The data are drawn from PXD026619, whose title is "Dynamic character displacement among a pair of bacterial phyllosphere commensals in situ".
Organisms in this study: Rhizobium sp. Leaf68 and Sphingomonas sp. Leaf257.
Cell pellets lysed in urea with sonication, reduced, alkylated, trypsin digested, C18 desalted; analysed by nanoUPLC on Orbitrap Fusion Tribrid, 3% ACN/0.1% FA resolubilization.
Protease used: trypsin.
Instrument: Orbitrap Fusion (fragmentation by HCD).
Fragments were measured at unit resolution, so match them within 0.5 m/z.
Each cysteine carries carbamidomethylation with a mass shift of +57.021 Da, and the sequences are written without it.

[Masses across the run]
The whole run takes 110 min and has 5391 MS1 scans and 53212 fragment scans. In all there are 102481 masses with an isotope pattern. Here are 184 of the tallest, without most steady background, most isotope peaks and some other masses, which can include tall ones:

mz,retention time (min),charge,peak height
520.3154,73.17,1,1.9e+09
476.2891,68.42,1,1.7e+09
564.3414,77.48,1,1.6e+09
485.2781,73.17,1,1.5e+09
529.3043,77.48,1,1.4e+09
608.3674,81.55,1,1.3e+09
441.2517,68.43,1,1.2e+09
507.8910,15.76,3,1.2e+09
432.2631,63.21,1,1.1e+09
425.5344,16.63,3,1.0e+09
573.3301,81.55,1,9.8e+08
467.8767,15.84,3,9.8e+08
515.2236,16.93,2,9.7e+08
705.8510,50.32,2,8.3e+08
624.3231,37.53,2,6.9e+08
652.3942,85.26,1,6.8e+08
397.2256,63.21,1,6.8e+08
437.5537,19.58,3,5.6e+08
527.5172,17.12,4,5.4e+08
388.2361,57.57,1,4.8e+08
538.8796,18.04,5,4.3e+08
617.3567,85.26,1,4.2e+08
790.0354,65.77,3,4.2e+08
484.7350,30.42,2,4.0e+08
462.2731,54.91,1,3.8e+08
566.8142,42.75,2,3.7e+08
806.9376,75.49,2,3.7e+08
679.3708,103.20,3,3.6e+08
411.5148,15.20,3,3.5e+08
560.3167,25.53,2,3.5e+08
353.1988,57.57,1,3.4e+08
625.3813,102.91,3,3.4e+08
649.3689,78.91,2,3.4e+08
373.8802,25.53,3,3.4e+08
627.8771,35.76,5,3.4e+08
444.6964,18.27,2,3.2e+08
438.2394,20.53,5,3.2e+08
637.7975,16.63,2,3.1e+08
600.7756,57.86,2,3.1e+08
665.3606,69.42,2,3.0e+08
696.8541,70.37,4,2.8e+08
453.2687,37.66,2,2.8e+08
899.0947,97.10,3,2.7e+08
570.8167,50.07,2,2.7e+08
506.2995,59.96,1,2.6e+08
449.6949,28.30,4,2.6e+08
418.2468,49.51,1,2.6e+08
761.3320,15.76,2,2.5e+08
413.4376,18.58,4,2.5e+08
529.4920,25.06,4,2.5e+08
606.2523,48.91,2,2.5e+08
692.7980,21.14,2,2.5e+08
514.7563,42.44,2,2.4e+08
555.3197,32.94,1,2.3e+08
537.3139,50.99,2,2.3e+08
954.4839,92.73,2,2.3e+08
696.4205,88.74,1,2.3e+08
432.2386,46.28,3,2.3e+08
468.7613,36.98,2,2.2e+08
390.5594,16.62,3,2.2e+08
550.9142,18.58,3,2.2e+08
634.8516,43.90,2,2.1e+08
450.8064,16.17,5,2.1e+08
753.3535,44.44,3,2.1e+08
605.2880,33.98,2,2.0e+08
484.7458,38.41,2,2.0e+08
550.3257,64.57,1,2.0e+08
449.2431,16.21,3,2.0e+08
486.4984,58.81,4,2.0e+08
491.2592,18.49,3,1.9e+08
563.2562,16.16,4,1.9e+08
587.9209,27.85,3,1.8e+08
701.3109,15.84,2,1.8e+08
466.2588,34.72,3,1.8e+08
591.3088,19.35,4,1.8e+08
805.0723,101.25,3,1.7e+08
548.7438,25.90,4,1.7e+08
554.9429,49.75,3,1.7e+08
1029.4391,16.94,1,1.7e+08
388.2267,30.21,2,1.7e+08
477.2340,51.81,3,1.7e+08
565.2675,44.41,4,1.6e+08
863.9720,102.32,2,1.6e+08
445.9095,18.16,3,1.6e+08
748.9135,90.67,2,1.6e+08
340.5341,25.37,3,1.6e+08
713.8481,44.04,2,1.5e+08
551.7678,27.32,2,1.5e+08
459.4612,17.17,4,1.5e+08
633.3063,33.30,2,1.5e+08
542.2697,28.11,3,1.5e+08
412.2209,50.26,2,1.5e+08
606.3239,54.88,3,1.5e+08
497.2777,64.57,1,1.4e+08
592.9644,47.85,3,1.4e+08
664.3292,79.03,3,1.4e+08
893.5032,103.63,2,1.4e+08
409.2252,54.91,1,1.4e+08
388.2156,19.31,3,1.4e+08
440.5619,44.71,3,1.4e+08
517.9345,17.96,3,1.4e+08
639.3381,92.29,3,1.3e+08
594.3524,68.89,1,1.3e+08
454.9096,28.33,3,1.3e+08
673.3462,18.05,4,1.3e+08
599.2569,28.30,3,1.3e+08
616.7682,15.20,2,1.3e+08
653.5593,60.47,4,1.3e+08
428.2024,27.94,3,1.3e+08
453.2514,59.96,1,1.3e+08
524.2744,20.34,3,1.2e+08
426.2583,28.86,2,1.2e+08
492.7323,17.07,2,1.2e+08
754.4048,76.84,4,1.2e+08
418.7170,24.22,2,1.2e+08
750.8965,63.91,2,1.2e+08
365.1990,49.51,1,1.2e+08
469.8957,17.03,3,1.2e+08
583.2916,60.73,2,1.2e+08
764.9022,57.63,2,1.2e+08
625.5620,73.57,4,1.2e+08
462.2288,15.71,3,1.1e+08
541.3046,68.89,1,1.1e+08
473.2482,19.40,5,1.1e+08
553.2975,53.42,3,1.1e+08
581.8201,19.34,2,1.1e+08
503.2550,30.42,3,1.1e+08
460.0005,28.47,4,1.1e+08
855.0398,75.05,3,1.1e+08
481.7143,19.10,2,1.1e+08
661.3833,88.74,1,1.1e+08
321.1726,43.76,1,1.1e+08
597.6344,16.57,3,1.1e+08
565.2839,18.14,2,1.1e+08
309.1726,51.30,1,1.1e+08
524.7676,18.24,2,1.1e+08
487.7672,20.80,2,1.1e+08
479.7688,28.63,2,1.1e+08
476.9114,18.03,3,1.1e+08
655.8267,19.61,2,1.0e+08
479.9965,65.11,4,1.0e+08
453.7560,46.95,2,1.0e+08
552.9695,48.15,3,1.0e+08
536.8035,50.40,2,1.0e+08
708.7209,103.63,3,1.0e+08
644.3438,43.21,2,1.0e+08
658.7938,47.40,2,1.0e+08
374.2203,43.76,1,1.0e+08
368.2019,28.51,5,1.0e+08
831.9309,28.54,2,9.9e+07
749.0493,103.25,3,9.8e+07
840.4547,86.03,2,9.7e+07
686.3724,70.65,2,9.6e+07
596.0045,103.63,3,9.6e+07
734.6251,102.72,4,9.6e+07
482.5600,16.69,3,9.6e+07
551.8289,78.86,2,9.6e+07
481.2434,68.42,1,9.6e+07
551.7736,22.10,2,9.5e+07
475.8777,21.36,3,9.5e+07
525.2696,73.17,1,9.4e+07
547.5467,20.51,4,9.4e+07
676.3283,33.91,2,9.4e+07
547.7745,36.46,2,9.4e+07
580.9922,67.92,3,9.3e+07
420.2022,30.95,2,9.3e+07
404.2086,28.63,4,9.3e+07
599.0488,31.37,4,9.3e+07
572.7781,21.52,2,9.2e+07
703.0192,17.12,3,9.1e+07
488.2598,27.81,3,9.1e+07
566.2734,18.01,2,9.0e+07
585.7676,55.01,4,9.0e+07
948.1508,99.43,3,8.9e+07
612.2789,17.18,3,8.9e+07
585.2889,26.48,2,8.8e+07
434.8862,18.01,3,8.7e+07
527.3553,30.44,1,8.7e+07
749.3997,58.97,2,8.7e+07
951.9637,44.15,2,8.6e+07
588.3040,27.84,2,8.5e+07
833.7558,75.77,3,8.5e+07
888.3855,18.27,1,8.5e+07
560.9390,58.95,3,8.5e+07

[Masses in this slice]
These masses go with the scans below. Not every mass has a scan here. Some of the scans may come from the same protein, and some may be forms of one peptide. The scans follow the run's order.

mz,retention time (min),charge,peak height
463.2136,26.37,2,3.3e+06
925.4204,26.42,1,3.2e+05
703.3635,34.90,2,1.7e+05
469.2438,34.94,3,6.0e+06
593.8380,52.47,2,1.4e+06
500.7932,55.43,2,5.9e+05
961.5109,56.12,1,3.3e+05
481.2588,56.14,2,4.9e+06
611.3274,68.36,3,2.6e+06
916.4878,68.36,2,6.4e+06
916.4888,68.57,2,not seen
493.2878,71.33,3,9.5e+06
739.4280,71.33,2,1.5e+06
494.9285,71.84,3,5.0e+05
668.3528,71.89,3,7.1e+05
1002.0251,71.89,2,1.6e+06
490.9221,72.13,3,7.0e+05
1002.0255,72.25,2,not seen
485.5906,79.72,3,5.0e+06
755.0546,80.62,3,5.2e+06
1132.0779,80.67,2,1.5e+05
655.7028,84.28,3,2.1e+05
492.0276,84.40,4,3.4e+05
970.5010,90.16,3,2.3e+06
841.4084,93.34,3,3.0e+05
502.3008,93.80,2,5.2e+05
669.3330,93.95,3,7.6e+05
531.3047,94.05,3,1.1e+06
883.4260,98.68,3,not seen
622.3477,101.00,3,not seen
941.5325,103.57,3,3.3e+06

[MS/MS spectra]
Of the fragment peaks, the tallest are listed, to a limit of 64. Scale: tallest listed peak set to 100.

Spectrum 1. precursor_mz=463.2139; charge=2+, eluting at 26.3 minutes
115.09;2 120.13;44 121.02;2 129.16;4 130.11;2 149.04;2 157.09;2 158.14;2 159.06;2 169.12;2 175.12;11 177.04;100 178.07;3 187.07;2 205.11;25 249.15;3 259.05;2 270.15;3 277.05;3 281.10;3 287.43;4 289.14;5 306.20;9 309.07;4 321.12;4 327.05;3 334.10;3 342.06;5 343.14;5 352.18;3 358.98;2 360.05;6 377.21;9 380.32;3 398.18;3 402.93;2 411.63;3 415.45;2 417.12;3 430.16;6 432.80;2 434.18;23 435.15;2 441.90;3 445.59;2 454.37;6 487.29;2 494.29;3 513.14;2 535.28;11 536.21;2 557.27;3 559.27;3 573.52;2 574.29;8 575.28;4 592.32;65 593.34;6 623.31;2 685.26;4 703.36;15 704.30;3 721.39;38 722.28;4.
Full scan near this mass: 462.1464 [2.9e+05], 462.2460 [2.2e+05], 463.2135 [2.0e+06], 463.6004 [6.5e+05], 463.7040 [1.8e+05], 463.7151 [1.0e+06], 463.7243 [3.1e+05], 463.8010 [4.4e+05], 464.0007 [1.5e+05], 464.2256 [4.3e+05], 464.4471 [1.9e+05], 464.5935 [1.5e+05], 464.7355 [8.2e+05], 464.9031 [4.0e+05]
Matched peaks:
y1 175.12
y3 377.21
y4 434.18
y5 535.28
y6 592.32
y7 721.39
b2 205.11
b3 334.10
y1-H2O 157.09
y1-NH3 158.14
y2-NH3 289.14
y6-H2O 574.29
y7-H2O 703.36
b2-H2O 187.07
a2 177.04
y2 or a3 306.20
imm. F 120.13
y4+i 435.15
y5+i 536.21
y6+i 593.34
y7+i 722.28
Best match: GFEGTGAMR (confidence 99%)

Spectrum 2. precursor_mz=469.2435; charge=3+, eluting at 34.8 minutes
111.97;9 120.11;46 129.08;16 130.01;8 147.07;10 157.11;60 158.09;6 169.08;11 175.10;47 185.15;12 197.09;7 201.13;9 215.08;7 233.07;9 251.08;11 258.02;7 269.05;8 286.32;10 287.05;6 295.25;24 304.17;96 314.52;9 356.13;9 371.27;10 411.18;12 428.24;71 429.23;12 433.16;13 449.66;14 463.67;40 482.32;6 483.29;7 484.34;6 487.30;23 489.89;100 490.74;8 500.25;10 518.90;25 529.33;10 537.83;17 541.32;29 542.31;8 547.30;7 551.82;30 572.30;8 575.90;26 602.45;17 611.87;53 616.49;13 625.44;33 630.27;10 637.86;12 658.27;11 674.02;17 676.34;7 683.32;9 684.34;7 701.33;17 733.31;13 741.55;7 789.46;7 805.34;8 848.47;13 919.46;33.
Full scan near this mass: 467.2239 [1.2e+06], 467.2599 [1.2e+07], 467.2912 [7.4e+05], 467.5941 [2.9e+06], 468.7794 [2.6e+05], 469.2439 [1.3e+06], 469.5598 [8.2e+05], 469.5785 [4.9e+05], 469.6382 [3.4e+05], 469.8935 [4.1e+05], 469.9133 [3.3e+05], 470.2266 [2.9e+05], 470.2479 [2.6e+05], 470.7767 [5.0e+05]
Matched peaks:
y1 175.10
y2 304.17
y3 433.16
y7²⁺ 489.89
y8²⁺ 547.30
y9²⁺ 575.90
y10²⁺ 625.44
b4 428.24
b4²⁺ 215.08
b5 541.32
b8²⁺ 487.30
b9²⁺ 551.82
y2-NH3 287.05
y4-NH3 572.30
y5-NH3 701.33
a1 or b2²⁺ 129.08
y1-H2O or b3²⁺ 157.11
y4²⁺ or b3-H2O 295.25
b10²⁺ or y10-H2O²⁺ 616.49
imm. F 120.11
b4+i 429.23
b5+i 542.31
Best match: RVGDLFEREER (confidence 99%)

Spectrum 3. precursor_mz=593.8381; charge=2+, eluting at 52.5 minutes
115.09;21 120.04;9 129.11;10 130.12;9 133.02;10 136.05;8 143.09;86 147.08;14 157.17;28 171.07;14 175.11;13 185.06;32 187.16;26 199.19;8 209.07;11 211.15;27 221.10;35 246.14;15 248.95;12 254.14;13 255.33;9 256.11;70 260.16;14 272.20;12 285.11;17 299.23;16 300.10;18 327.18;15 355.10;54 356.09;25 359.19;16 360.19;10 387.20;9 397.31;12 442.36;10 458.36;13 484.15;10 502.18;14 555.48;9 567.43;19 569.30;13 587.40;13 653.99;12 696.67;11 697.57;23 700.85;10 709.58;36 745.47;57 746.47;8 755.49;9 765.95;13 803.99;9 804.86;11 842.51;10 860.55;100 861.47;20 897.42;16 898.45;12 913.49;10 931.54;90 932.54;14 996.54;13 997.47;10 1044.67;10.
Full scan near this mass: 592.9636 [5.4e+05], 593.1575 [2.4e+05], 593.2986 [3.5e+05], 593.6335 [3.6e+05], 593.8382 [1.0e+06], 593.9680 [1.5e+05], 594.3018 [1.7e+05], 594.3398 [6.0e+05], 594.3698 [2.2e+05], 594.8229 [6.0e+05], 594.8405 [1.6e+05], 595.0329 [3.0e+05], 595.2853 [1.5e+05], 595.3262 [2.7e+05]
Matched peaks:
y1 147.08
y2 260.16
y3 359.19
y4 458.36
y5 587.40
y7 745.47
y8 860.55
y9 931.54
y10 1044.67
b2 143.09
b3 256.11
b4 327.18
b5 442.36
y1-H2O 129.11
y8-H2O 842.51
y9-H2O 913.49
a2 115.09
a4 299.23
y7+i 746.47
y8+i 861.47
y9+i 932.54
Best match: AALADGTEVVLK (confidence 99%)

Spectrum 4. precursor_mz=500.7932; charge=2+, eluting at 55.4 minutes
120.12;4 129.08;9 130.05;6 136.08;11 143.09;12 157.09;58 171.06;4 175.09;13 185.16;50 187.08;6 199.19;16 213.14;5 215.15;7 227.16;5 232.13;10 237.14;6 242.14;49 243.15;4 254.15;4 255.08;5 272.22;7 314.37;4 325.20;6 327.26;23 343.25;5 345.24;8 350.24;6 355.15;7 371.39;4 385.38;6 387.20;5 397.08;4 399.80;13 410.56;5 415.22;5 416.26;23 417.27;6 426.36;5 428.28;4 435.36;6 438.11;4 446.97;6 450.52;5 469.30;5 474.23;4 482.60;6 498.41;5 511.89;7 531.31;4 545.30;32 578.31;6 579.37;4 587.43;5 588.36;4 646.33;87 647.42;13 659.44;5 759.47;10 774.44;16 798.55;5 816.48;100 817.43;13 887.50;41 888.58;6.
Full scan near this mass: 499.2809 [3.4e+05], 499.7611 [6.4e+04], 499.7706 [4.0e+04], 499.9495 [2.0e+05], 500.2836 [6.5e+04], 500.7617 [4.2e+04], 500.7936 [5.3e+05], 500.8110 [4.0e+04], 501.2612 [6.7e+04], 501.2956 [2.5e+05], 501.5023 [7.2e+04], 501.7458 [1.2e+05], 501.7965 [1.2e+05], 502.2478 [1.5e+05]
Matched peaks:
y1 175.09
y2 232.13
y3 345.24
y4 416.26
y5 545.30
y6 646.33
y7 759.47
y8 816.48
y9 887.50
b2 185.16
b3 242.14
b4 355.15
y2-NH3 215.15
y8-H2O²⁺ 399.80
a2 157.09
a5 428.28
a4 or y3-H2O 327.26
y4+i 417.27
y6+i 647.42
y8+i 817.43
y9+i 888.58
Best match: IAGLTEALGR (confidence 99%)

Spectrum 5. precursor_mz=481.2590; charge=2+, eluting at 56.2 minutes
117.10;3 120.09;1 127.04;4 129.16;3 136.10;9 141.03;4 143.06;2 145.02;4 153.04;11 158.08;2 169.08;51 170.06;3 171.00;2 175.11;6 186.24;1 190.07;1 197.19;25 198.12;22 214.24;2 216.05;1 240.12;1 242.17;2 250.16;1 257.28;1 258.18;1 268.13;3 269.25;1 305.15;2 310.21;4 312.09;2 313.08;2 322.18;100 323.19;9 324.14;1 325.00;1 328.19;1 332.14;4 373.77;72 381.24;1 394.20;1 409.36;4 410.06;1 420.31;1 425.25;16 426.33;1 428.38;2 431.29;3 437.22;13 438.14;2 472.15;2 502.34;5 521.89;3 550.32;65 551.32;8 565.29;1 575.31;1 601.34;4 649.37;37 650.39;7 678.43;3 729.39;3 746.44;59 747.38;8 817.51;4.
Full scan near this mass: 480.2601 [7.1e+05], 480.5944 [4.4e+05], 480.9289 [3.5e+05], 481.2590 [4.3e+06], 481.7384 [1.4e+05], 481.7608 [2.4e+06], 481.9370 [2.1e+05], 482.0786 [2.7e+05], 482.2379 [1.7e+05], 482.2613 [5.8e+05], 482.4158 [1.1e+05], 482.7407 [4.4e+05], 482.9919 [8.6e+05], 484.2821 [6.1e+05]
Matched peaks:
y1 175.11
y2 322.18
y3 437.22
y4 550.32
y5 649.37
y6 746.44
y6²⁺ 373.77
y7 817.51
y7²⁺ 409.36
b2 145.02
b4 313.08
y2-NH3 305.15
y6-NH3 729.39
b2-H2O 127.04
a2 117.10
y3+i 438.14
y4+i 551.32
y5+i 650.39
y6+i 747.38
Best match: GSAPVLDFR (confidence 99%)

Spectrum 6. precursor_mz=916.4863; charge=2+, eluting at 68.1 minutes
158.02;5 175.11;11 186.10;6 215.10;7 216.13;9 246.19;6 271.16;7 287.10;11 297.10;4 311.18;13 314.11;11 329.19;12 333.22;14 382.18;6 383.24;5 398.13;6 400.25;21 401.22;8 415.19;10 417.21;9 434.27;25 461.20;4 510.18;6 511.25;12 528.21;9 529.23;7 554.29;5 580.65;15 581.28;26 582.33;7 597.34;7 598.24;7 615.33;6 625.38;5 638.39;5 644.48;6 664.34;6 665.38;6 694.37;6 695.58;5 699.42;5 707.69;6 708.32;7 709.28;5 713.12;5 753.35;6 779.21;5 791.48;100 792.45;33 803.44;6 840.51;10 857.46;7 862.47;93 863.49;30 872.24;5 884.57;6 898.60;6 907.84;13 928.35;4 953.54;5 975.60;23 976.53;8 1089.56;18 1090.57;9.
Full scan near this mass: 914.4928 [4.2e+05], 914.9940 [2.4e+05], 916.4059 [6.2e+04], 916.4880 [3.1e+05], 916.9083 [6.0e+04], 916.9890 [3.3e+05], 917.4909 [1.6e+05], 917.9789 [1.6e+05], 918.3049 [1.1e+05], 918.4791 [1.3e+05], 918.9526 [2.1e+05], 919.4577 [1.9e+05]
Matched peaks:
y1 175.11
y2 246.19
y3 333.22
y4 434.27
y5 581.28
y6 694.37
y7 791.48
y8 862.47
y9 975.60
y10 1089.56
b2 215.10
b3 329.19
b4 400.25
b5 528.21
b6 615.33
b8 857.46
y1-NH3 158.02
y4-NH3 417.21
b3-H2O 311.18
b4-H2O 382.18
b5-H2O 510.18
b5-NH3 511.25
b6-H2O 597.34
b9-NH3 953.54
b4+i 401.22
y5+i 582.33
y7+i 792.45
y8+i 863.49
y9+i 976.53
y10+i 1090.57
Best match: LTNAQSQNIAPLFTSAR (confidence 99%)

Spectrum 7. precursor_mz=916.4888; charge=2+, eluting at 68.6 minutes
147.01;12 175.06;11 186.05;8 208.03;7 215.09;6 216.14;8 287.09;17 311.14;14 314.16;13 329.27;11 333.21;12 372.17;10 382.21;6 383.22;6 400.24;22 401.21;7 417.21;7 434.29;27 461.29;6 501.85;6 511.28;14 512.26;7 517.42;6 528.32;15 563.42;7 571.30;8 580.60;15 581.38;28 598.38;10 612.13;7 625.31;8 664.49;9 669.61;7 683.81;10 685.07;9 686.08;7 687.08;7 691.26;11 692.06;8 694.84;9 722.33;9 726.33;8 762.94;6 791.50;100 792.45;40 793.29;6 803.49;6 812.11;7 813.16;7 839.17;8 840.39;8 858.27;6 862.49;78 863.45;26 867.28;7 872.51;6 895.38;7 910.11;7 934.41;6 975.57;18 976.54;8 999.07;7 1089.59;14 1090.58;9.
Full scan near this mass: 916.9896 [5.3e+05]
The same precursor as scan 6 and at about the same time. The peaks in common include that scan's y1, y3, y4, y5, y7, y8, y9 and y10.
Matched peaks:
y1 175.06
y3 333.21
y4 434.29
y5 581.38
y7 791.50
y8 862.49
y9 975.57
y10 1089.59
b2 215.09
b3 329.27
b4 400.24
b5 528.32
y4-NH3 417.21
b3-H2O 311.14
b4-H2O 382.21
b5-NH3 511.28
b6-NH3 598.38
b7-NH3 726.33
a4 372.17
b4+i 401.21
y7+i 792.45
y8+i 863.45
y9+i 976.54
y10+i 1090.58
Best match: LTNAQSQNIAPLFTSAR (confidence 99%)

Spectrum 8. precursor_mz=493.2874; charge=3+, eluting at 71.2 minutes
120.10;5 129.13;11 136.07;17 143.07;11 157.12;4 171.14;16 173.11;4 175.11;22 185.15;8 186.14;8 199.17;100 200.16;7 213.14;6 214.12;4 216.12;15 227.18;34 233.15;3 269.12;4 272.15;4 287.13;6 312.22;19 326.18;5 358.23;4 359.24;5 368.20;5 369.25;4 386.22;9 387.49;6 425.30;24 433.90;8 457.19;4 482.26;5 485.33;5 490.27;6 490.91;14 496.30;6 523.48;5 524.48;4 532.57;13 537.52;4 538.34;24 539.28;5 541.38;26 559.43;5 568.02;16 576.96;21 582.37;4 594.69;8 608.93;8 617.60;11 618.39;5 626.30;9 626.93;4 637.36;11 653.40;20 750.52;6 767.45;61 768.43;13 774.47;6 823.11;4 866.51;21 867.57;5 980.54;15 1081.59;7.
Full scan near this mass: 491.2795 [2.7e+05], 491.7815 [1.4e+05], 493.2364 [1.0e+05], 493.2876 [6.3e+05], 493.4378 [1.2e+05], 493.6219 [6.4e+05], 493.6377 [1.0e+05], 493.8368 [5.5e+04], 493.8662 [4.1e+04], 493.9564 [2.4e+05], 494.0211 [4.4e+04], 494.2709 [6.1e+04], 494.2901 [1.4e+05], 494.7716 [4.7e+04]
Matched peaks:
y1 175.11
y2 312.22
y3 425.30
y3²⁺ 213.14
y4 538.34
y5 653.40
y6 767.45
y7 866.51
y7²⁺ 433.90
y8 980.54
y8²⁺ 490.91
y9 1081.59
y9²⁺ 541.38
y10²⁺ 576.96
y11²⁺ 626.30
b2 227.18
b3 326.18
y10-H2O²⁺ 568.02
y11-H2O²⁺ 617.60
a2 199.17
y4+i 539.28
y6+i 768.43
y7+i 867.57
Best match: LIVATNVNDILHR (confidence 99%)

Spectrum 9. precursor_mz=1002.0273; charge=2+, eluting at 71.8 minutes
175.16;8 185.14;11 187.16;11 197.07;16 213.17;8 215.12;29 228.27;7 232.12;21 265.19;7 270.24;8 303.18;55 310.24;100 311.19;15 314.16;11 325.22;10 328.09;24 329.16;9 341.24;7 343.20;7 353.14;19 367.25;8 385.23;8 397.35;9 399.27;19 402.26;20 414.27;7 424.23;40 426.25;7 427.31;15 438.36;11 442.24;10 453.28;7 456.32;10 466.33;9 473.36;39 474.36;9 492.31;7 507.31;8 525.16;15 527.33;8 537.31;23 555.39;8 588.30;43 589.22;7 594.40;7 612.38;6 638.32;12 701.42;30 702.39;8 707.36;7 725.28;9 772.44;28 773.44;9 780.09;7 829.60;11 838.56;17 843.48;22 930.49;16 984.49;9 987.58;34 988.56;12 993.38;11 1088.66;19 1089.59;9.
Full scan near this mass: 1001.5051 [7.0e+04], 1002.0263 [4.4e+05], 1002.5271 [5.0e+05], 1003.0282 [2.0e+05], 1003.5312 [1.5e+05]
Matched peaks:
y1 175.16
y2 232.12
y3 303.18
y4 402.26
y5 473.36
y6 588.30
y7 701.42
y8 772.44
y9 843.48
y10 930.49
y11 987.58
y12 1088.66
y19²⁺ 838.56
b2 215.12
b3 328.09
b4 427.31
b6 555.39
y4-NH3 385.23
y18-H2O²⁺ 780.09
b2-H2O 197.07
b3-H2O 310.24
b5-H2O 466.33
b6-H2O 537.31
b7-H2O 638.32
a2 187.16
a4 399.27
a5 456.32
a6 527.33
y5+i 474.36
y6+i 589.22
y7+i 702.39
y8+i 773.44
y11+i 988.56
y12+i 1089.59
Best match: LTIVGATSGDTGSAAIDAVAGR (confidence 99%)

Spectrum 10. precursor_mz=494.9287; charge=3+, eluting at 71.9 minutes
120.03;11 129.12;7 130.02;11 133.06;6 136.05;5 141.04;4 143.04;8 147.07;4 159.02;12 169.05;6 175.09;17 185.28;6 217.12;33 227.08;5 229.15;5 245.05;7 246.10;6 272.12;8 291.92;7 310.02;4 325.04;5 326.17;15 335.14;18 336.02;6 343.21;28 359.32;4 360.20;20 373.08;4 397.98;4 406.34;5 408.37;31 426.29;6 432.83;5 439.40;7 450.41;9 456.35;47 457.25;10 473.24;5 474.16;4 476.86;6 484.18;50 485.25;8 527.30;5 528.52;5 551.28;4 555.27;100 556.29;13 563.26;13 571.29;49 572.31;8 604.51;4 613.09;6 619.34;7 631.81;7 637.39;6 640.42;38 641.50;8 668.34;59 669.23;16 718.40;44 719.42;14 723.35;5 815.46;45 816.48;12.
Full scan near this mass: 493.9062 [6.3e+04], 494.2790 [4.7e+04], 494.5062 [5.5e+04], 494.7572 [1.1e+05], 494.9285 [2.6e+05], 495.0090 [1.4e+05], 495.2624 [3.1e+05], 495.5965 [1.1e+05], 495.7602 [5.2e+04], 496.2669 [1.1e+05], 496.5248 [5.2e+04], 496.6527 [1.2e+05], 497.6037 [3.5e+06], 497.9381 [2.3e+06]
Matched peaks:
y1 175.09
y3 343.21
y4 456.35
y5 571.29
y6 718.40
y7 815.46
y7²⁺ 408.37
b2 272.12
b4 484.18
b5 555.27
b6 668.34
b6²⁺ 335.14
b11²⁺ 619.34
a1 129.12
a5 527.30
imm. F 120.03
y4+i 457.25
b4+i 485.25
b5+i 556.29
y5+i 572.31
b6+i 669.23
y6+i 719.42
y7+i 816.48
Best match: RDPDALPFDLPAR (confidence 50%); else RDPDAIPFDLPAR (confidence 50%)
Leucine and isoleucine cannot be told apart here.

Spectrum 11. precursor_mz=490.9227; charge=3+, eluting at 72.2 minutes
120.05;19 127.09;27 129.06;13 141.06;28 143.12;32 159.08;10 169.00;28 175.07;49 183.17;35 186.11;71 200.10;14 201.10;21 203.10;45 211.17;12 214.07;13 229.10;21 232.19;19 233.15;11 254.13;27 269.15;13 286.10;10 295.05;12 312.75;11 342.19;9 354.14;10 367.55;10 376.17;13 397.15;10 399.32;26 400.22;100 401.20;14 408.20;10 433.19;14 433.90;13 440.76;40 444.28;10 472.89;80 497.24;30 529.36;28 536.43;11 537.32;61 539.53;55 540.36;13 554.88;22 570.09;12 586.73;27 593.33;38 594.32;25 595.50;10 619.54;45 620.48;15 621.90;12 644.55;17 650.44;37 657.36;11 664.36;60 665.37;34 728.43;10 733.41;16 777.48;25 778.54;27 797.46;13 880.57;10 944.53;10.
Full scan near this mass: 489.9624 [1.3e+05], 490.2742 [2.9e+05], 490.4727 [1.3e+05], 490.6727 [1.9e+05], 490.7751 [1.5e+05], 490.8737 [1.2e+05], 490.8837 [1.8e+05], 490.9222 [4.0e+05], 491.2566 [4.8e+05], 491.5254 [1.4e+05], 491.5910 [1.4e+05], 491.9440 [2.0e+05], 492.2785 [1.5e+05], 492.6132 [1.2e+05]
Matched peaks:
y1 175.07
y2 232.19
y4 400.22
y5 537.32
y5²⁺ 269.15
y6 650.44
y7 797.46
y7²⁺ 399.32
y8 944.53
y8²⁺ 472.89
y9²⁺ 529.36
y10²⁺ 586.73
b2 186.11
b9²⁺ 536.43
b4-NH3 397.15
imm. F 120.05
y4+i 401.20
Best match: ANIDIFM[+15.9949]LHPAGR (confidence 99%)

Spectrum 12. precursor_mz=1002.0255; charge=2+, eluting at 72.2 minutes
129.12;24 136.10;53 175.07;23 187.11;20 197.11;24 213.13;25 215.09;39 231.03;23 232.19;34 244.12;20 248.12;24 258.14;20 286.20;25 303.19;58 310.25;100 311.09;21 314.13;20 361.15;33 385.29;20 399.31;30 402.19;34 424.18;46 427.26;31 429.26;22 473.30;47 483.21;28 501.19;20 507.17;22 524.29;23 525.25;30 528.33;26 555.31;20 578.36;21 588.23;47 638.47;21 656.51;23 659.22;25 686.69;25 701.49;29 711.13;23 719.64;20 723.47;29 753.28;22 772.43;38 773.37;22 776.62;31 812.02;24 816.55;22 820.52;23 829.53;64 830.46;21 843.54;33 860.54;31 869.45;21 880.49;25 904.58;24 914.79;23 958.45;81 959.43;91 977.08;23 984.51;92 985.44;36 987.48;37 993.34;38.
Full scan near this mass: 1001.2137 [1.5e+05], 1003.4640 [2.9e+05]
The same precursor as scan 9 and at about the same time. Recurring here: scan 9's y3, y4, y5, y6, y7, y8, y9 and y11.
Matched peaks:
y1 175.07
y2 232.19
y3 303.19
y4 402.19
y5 473.30
y6 588.23
y7 701.49
y8 772.43
y9 843.54
y11 987.48
b2 215.09
b4 427.26
b6 555.31
b7 656.51
y3-NH3 286.20
y4-NH3 385.29
b2-H2O 197.11
b3-H2O 310.25
b7-H2O 638.47
a2 187.11
a4 399.31
p-H2O²⁺ 993.34
y8+i 773.37
Best match: LTIVGATSGDTGSAAIDAVAGR (confidence 99%)

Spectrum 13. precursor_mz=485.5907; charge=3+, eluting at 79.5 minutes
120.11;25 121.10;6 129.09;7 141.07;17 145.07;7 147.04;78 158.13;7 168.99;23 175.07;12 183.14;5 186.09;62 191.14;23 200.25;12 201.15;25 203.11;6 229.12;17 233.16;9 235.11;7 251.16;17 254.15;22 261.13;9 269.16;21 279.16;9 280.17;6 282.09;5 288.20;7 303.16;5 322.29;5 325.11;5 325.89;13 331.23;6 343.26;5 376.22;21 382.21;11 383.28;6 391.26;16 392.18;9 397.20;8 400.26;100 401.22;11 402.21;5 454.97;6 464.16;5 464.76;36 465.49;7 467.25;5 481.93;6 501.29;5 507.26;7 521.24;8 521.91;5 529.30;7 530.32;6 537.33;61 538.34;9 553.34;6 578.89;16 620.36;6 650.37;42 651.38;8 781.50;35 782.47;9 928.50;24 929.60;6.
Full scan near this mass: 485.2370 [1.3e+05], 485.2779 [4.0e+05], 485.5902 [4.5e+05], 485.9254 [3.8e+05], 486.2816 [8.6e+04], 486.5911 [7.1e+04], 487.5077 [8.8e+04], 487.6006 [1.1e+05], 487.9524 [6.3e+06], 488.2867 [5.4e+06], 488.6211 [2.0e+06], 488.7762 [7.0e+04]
Compared with scan 11, the neutral mass is about 16.00 Da lighter. The peaks in common include scan 11's b2, y1, y4, y5, y5²⁺ and y6. Shifted by that mass, divided by the ion's charge: that scan's y7 to 781.50, y7²⁺ to 391.26, y8 to 928.50, y8²⁺ to 464.76, y9²⁺ to 521.24.
Matched peaks:
y1 175.07
y3 303.16
y4 400.26
y5 537.33
y5²⁺ 269.16
y6 650.37
y6²⁺ 325.89
y7 781.50
y7²⁺ 391.26
y8 928.50
y8²⁺ 464.76
y9²⁺ 521.24
y10²⁺ 578.89
b2 186.09
y4-H2O 382.21
b2-NH3 168.99
b4-NH3 397.20
imm. F 120.11
y4+i 401.22
y5+i 538.34
y6+i 651.38
y7+i 782.47
y8+i 929.60
Best match: ANIDIFMLHPAGR (confidence 99%)

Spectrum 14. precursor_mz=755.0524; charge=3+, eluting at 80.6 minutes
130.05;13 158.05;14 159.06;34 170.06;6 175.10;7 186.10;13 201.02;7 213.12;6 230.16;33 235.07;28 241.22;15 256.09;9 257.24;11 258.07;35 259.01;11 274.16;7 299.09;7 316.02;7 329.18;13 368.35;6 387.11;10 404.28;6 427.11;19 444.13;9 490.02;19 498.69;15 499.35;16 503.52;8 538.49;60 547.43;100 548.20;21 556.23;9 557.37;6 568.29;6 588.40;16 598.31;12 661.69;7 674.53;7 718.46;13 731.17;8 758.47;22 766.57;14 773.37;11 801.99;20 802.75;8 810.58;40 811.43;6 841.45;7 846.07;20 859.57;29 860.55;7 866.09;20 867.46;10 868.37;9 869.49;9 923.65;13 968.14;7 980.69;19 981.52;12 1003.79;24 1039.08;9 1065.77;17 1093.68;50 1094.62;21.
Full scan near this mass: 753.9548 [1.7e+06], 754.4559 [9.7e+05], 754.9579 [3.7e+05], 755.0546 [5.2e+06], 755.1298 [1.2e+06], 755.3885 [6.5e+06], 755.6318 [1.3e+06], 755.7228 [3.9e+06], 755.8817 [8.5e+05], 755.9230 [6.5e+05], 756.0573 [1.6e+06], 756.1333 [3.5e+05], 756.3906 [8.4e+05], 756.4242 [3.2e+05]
Matched peaks:
y1 175.10
y4 404.28
y6 588.40
y8 758.47
y9 859.57
y11 1093.68
y11²⁺ 547.43
y13²⁺ 661.69
y16²⁺ 810.58
y17²⁺ 846.07
y19²⁺ 968.14
y20²⁺ 1003.79
y21²⁺ 1039.08
b2 258.07
b3 329.18
b4 444.13
y9-H2O 841.45
y11-H2O²⁺ 538.49
a2 230.16
imm. W 159.06
y9+i 860.55
y11+i 1094.62
Best match: WAADEAGQILDPHTGIALSAAR (confidence 99%)

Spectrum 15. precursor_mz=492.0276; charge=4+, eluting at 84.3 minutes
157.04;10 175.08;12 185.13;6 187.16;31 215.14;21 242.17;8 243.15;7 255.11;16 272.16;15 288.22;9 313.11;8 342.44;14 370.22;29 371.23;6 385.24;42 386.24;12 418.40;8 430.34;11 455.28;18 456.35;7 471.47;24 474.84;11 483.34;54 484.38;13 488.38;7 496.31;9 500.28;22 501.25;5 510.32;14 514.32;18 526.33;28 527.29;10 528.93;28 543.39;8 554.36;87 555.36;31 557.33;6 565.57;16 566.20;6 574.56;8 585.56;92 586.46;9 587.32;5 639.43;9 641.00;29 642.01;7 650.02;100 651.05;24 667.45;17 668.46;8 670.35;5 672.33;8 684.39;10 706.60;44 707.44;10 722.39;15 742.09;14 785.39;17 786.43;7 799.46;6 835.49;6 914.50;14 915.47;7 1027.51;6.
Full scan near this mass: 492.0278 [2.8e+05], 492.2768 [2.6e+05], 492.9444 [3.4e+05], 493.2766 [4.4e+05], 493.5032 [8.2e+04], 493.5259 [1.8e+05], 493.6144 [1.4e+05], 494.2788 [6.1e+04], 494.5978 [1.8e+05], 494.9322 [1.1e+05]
Matched peaks:
y1 175.08
y2 272.16
y3 385.24
y4 500.28
y6 672.33
y7 785.39
y9²⁺ 528.93
y10²⁺ 585.56
y11²⁺ 650.02
y12²⁺ 706.60
y13²⁺ 742.09
b4 370.22
b5 483.34
b5²⁺ 242.17
b6 554.36
b7 667.45
b16³⁺ 565.57
y2-NH3 255.11
y11-H2O²⁺ 641.00
a6 526.33
a7 639.43
b9²⁺ or a5 455.28
y8²⁺ or y12³⁺ 471.47
b4+i 371.23
y3+i 386.24
b5+i 484.38
y4+i 501.25
b6+i 555.36
b7+i 668.46
y7+i 786.43
Best match: RAAALALELDRLGDDLPR (confidence 99%)

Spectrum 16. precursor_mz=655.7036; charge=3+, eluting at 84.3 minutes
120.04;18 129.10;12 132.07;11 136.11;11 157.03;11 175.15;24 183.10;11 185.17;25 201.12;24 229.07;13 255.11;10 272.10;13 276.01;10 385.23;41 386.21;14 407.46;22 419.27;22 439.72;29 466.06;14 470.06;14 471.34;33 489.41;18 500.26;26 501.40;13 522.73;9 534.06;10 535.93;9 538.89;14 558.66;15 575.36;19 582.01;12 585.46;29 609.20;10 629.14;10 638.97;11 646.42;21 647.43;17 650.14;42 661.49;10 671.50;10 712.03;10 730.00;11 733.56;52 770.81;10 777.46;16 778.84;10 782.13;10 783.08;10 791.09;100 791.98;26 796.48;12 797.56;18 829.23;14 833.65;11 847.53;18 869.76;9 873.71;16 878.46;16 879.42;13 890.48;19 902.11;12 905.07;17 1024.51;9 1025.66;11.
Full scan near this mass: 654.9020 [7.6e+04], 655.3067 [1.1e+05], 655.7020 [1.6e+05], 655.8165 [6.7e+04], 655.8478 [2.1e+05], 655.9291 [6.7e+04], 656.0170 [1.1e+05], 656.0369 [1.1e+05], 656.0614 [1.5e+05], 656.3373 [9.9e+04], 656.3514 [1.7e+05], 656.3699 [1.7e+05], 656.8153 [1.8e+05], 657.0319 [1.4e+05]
Same neutral mass as scan 15, in a different charge state and at about the same time. Recurring here: scan 15's y1, y2, y3, y4 and y10²⁺.
Matched peaks:
y1 175.15
y2 272.10
y3 385.23
y4 500.26
y10²⁺ 585.46
y16²⁺ 869.76
y17²⁺ 905.07
b8 796.48
b10 1024.51
b14²⁺ 733.56
b15²⁺ 791.09
b16²⁺ 847.53
y2-NH3 255.11
b11-H2O²⁺ 582.01
a1 129.10
y12³⁺ or y8²⁺ 471.34
y3+i 386.21
Best match: RAAALALELDRLGDDLPR (confidence 99%)

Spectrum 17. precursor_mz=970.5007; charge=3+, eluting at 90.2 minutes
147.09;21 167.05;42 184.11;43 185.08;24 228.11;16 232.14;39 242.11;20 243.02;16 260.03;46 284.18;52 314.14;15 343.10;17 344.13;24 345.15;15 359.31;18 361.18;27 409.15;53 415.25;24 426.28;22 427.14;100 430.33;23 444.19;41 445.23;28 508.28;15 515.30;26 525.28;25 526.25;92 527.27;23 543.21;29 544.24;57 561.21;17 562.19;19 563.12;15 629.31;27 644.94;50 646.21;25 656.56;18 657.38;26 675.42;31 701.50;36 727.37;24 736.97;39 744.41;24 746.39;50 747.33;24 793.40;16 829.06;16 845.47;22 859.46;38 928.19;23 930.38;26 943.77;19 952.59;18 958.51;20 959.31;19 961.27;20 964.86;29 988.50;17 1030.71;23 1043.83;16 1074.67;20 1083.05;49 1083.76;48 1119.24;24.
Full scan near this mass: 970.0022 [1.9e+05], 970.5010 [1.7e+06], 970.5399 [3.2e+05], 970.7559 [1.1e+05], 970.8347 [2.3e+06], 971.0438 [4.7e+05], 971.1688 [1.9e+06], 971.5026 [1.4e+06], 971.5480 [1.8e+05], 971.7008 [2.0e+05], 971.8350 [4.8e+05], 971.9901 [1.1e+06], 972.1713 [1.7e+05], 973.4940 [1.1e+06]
Matched peaks:
y1 147.09
y3 359.31
y4 430.33
y6 629.31
y7 744.41
y8 859.46
y20²⁺ 1083.05
b2 260.03
b3 361.18
b5 561.21
b18²⁺ 952.59
b20²⁺ 1083.76
y2-H2O 228.11
y9-H2O 988.50
b2-H2O 242.11
b3-H2O 343.10
b3-NH3 344.13
b4-H2O 444.19
b5-H2O 543.21
b5-NH3 544.24
b6-NH3 657.38
a2 232.14
b13-H2O²⁺ or y13-H2O²⁺ 701.50
b7-H2O or y7-NH3 727.37
b14-H2O²⁺ or y14-H2O²⁺ 736.97
b15-H2O²⁺ or y15-H2O²⁺ 793.40
p-H2O³⁺ 964.86
Best match: QMTTVLAPNVHNIAIEGNFDDAQALVK (confidence 99%)

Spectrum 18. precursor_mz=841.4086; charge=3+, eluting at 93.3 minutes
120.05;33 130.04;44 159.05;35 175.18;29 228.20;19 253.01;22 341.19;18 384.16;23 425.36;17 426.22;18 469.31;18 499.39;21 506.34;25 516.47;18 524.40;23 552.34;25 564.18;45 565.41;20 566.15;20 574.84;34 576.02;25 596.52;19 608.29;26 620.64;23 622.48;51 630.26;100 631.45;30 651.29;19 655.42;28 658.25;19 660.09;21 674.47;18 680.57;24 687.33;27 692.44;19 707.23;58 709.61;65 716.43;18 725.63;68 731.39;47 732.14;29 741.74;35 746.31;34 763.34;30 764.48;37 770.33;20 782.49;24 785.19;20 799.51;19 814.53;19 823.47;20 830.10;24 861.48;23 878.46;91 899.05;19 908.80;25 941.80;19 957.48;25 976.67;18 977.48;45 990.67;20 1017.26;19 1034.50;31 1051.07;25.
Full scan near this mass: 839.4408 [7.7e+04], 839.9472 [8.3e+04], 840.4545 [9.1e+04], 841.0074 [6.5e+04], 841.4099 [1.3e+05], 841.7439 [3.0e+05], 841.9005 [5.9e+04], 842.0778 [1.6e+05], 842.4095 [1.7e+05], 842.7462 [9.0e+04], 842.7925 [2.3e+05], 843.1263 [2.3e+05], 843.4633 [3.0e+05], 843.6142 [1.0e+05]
Matched peaks:
y1 175.18
y5 630.26
y6 731.39
y7 878.46
y8 977.48
y9 1034.50
y17²⁺ 908.80
b2 253.01
b5 707.23
b8²⁺ 524.40
b9²⁺ 574.84
b12²⁺ 709.61
b14-H2O²⁺ 764.48
b19-H2O²⁺ 1051.07
b7 or y7-NH3 861.48
imm. F 120.05
imm. W 159.05
Best match: DHYYQPGWTLVGAGVFTPEQTR (confidence 99%)

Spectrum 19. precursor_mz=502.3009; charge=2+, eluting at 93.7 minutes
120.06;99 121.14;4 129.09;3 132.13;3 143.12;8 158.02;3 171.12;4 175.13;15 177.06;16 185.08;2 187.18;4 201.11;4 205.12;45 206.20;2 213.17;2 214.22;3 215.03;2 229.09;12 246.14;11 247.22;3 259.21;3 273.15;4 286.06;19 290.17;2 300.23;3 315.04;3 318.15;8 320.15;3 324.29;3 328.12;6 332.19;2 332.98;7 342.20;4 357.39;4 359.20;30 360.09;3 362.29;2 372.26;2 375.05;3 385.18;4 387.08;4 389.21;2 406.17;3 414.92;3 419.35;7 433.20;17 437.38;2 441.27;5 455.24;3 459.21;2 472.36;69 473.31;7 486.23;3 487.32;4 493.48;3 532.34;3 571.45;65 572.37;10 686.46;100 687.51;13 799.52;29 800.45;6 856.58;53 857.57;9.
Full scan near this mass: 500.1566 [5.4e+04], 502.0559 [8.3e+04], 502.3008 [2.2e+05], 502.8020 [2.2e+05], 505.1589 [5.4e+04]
Matched peaks:
y1 175.13
y2 246.14
y3 359.20
y4 472.36
y5 571.45
y6 686.46
y7 799.52
y8 856.58
b2 205.12
b3 318.15
b4 433.20
b5 532.34
y2-NH3 229.09
y3-NH3 342.20
b2-H2O 187.18
b3-H2O 300.23
a2 177.06
a3 290.17
y3+i 360.09
y4+i 473.31
y5+i 572.37
y6+i 687.51
y7+i 800.45
y8+i 857.57
Best match: FGLDVLLAR (confidence 99%)

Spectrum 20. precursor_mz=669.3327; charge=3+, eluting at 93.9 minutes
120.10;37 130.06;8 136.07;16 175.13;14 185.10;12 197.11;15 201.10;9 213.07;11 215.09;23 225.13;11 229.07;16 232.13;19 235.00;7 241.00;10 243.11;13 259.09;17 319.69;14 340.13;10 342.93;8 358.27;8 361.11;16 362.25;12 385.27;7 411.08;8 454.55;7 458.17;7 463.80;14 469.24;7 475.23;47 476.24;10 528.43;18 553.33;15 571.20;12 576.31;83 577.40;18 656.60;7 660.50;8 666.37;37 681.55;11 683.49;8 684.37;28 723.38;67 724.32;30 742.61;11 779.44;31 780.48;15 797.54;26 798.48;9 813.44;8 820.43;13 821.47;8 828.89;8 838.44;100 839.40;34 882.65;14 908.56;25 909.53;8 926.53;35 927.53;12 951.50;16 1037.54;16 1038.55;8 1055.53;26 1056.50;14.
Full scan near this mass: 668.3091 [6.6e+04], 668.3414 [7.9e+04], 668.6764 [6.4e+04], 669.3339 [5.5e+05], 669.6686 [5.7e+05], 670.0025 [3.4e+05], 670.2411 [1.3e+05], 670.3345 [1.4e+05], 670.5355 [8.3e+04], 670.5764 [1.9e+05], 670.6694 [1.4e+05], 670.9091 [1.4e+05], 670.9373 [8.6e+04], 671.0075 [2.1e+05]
Matched peaks:
y1 175.13
y2 232.13
y3 361.11
y4 475.23
y5 576.31
y6 723.38
y7 838.44
y8 951.50
y15²⁺ 882.65
b2 243.11
b5 571.20
b6 684.37
b6²⁺ 342.93
b7 797.54
b8 926.53
b8²⁺ 463.80
b9 1055.53
b9²⁺ 528.43
y4-NH3 458.17
y7-H2O 820.43
b2-H2O 225.13
b5-H2O 553.33
b6-H2O 666.37
b7-H2O 779.44
b8-H2O 908.56
b9-H2O 1037.54
a2 or y2-NH3 215.09
imm. F 120.10
y5+i 577.40
y6+i 724.32
b7+i 798.48
y7+i 839.40
b8-H2O+i 909.53
b8+i 927.53
b9-H2O+i 1038.55
b9+i 1056.50
Best match: ELGRDILEELDFTNEGR (confidence 99%)

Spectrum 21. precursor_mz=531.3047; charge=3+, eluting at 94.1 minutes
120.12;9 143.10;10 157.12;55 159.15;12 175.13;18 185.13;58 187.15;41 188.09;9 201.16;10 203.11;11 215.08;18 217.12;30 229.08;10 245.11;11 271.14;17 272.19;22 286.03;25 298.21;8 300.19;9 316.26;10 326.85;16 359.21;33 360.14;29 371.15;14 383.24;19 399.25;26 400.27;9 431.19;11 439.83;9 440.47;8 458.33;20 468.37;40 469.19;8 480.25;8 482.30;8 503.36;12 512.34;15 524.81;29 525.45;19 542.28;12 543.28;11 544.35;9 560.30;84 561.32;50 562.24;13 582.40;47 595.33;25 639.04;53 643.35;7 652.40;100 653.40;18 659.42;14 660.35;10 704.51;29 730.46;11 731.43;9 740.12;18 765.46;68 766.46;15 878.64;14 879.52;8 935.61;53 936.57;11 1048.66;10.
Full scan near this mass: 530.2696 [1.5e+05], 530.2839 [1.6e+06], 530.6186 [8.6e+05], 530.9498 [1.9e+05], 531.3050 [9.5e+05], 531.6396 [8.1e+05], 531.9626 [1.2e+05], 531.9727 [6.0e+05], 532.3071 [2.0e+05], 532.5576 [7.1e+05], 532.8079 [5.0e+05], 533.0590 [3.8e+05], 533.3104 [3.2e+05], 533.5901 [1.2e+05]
Matched peaks:
y1 175.13
y2 272.19
y3 359.21
y4 458.33
y5 595.33
y6 652.40
y6²⁺ 326.85
y7 765.46
y7²⁺ 383.24
y8 878.64
y8²⁺ 439.83
y9 935.61
y9²⁺ 468.37
y10 1048.66
y10²⁺ 524.81
y11²⁺ 582.40
y12²⁺ 639.04
y13²⁺ 704.51
y14²⁺ 740.12
b2 185.13
b3 316.26
a2 or y1-H2O 157.12
b3-H2O or y5²⁺ 298.21
y6+i 653.40
y7+i 766.46
y8+i 879.52
y9+i 936.57
Best match: IAMLDLGLIGHVSPR (confidence 99%)

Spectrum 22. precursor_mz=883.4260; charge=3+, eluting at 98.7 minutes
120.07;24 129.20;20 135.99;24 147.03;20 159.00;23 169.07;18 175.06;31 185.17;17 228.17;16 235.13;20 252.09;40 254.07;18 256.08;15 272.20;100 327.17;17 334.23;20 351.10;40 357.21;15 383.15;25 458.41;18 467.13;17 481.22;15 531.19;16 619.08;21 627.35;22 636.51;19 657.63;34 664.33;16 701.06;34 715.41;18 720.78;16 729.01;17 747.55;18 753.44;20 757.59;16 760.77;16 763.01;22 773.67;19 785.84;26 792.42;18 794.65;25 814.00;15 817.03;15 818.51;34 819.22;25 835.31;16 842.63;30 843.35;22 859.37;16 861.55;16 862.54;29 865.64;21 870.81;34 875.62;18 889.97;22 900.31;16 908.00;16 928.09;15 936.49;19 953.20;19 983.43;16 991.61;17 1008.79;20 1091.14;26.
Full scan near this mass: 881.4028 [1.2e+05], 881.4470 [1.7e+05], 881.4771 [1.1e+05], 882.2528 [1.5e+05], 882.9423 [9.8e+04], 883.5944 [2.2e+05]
Matched peaks: no assignments
Best match: not identified

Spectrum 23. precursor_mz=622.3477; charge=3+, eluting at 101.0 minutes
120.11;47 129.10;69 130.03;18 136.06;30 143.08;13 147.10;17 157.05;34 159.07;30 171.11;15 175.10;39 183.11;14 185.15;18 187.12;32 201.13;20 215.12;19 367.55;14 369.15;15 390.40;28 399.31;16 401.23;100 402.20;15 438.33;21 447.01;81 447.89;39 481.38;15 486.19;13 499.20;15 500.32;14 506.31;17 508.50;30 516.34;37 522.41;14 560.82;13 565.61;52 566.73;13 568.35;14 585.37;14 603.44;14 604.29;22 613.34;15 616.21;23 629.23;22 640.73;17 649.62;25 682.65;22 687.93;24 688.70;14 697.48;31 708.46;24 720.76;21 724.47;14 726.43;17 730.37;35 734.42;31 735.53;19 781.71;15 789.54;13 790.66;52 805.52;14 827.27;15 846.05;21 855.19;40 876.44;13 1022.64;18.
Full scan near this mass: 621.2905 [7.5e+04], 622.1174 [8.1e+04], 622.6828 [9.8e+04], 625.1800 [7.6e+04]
Matched peaks:
y1 175.10
y3 401.23
y3²⁺ 201.13
y4 516.34
y5 629.23
y6 730.37
y9²⁺ 506.31
y11²⁺ 640.73
y12²⁺ 697.48
y13²⁺ 790.66
y14²⁺ 855.19
b2 157.05
b5 585.37
b9 1022.64
b10²⁺ 568.35
y4-NH3 499.20
a2 129.10
b14²⁺ or y13-H2O²⁺ 781.71
b15²⁺ or y14-H2O²⁺ 846.05
imm. W 159.07
y3+i 402.20
Best match: GVEWIRLPAITIDPER (confidence 99%)

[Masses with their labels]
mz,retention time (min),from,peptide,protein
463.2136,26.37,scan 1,GFEGTGAMR,a variant or close relative of thrC
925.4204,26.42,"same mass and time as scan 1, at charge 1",GFEGTGAMR,a variant or close relative of thrC
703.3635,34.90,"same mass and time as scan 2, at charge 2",RVGDLFEREER,thrC
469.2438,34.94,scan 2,RVGDLFEREER,thrC
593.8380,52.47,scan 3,AALADGTEVVLK,Ubiquinone biosynthesis protein (A0A147J9H6)
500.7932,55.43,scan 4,IAGLTEALGR,NAD(P)/FAD-dependent oxidoreductase (A0A7Y7QZJ6)
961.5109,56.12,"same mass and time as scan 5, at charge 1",GSAPVLDFR,thrC
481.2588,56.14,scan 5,GSAPVLDFR,thrC
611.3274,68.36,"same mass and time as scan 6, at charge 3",LTNAQSQNIAPLFTSAR,thrC
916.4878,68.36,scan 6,LTNAQSQNIAPLFTSAR,thrC
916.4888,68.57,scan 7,LTNAQSQNIAPLFTSAR,thrC
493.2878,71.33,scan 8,LIVATNVNDILHR,thrC
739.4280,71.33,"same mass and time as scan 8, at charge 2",LIVATNVNDILHR,thrC
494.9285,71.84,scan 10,RDPDALPFDLPAR (I or L uncertain),Ubiquinone biosynthesis protein (A0A147J9H6)
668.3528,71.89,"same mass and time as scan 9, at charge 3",LTIVGATSGDTGSAAIDAVAGR,thrC
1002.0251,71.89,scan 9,LTIVGATSGDTGSAAIDAVAGR,thrC
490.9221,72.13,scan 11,ANIDIFM[+15.9949]LHPAGR,thrC
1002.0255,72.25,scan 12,LTIVGATSGDTGSAAIDAVAGR,thrC
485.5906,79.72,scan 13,ANIDIFMLHPAGR,thrC
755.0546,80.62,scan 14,WAADEAGQILDPHTGIALSAAR,thrC
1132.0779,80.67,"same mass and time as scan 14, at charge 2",WAADEAGQILDPHTGIALSAAR,thrC
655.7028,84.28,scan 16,RAAALALELDRLGDDLPR,Ubiquinone biosynthesis protein (A0A147J9H6)
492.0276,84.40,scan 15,RAAALALELDRLGDDLPR,Ubiquinone biosynthesis protein (A0A147J9H6)
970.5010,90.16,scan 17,QMTTVLAPNVHNIAIEGNFDDAQALVK,a variant or close relative of thrC
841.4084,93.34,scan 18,DHYYQPGWTLVGAGVFTPEQTR,NAD(P)/FAD-dependent oxidoreductase (A0A7Y7QZJ6)
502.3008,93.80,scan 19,FGLDVLLAR,Ubiquinone biosynthesis protein (A0A147J9H6)
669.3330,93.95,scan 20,ELGRDILEELDFTNEGR,Ubiquinone biosynthesis protein (A0A147J9H6)
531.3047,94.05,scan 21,IAMLDLGLIGHVSPR,Ubiquinone biosynthesis protein (A0A147J9H6)
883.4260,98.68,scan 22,unlabelled,-
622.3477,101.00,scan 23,GVEWIRLPAITIDPER,NAD(P)/FAD-dependent oxidoreductase (A0A7Y7QZJ6)
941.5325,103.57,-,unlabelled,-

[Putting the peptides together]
- Scans 1, 2, 5, 6, 7, 8, 9, 11, 12, 13, 14 and 17: 9 peptides of Threonine synthase (thrC, A0ABU5LV21, Sphingomonas sanguinis) or of its close relatives.
- Scans 3, 10, 15, 16, 19, 20 and 21: 6 peptides of Ubiquinone biosynthesis protein (NS258_08275, A0A147J9H6, Sphingomonas sanguinis). These scans cover residues 25-33, 41-53, 137-148, 190-206, 297-311 and 436-453 of its 503 residues.
- Scans 4, 18 and 23: 3 peptides of NAD(P)/FAD-dependent oxidoreductase (HKX05_19345, A0A7Y7QZJ6, Sphingomonas sanguinis). These scans cover residues 38-59, 69-84 and 113-122 of its 410 residues.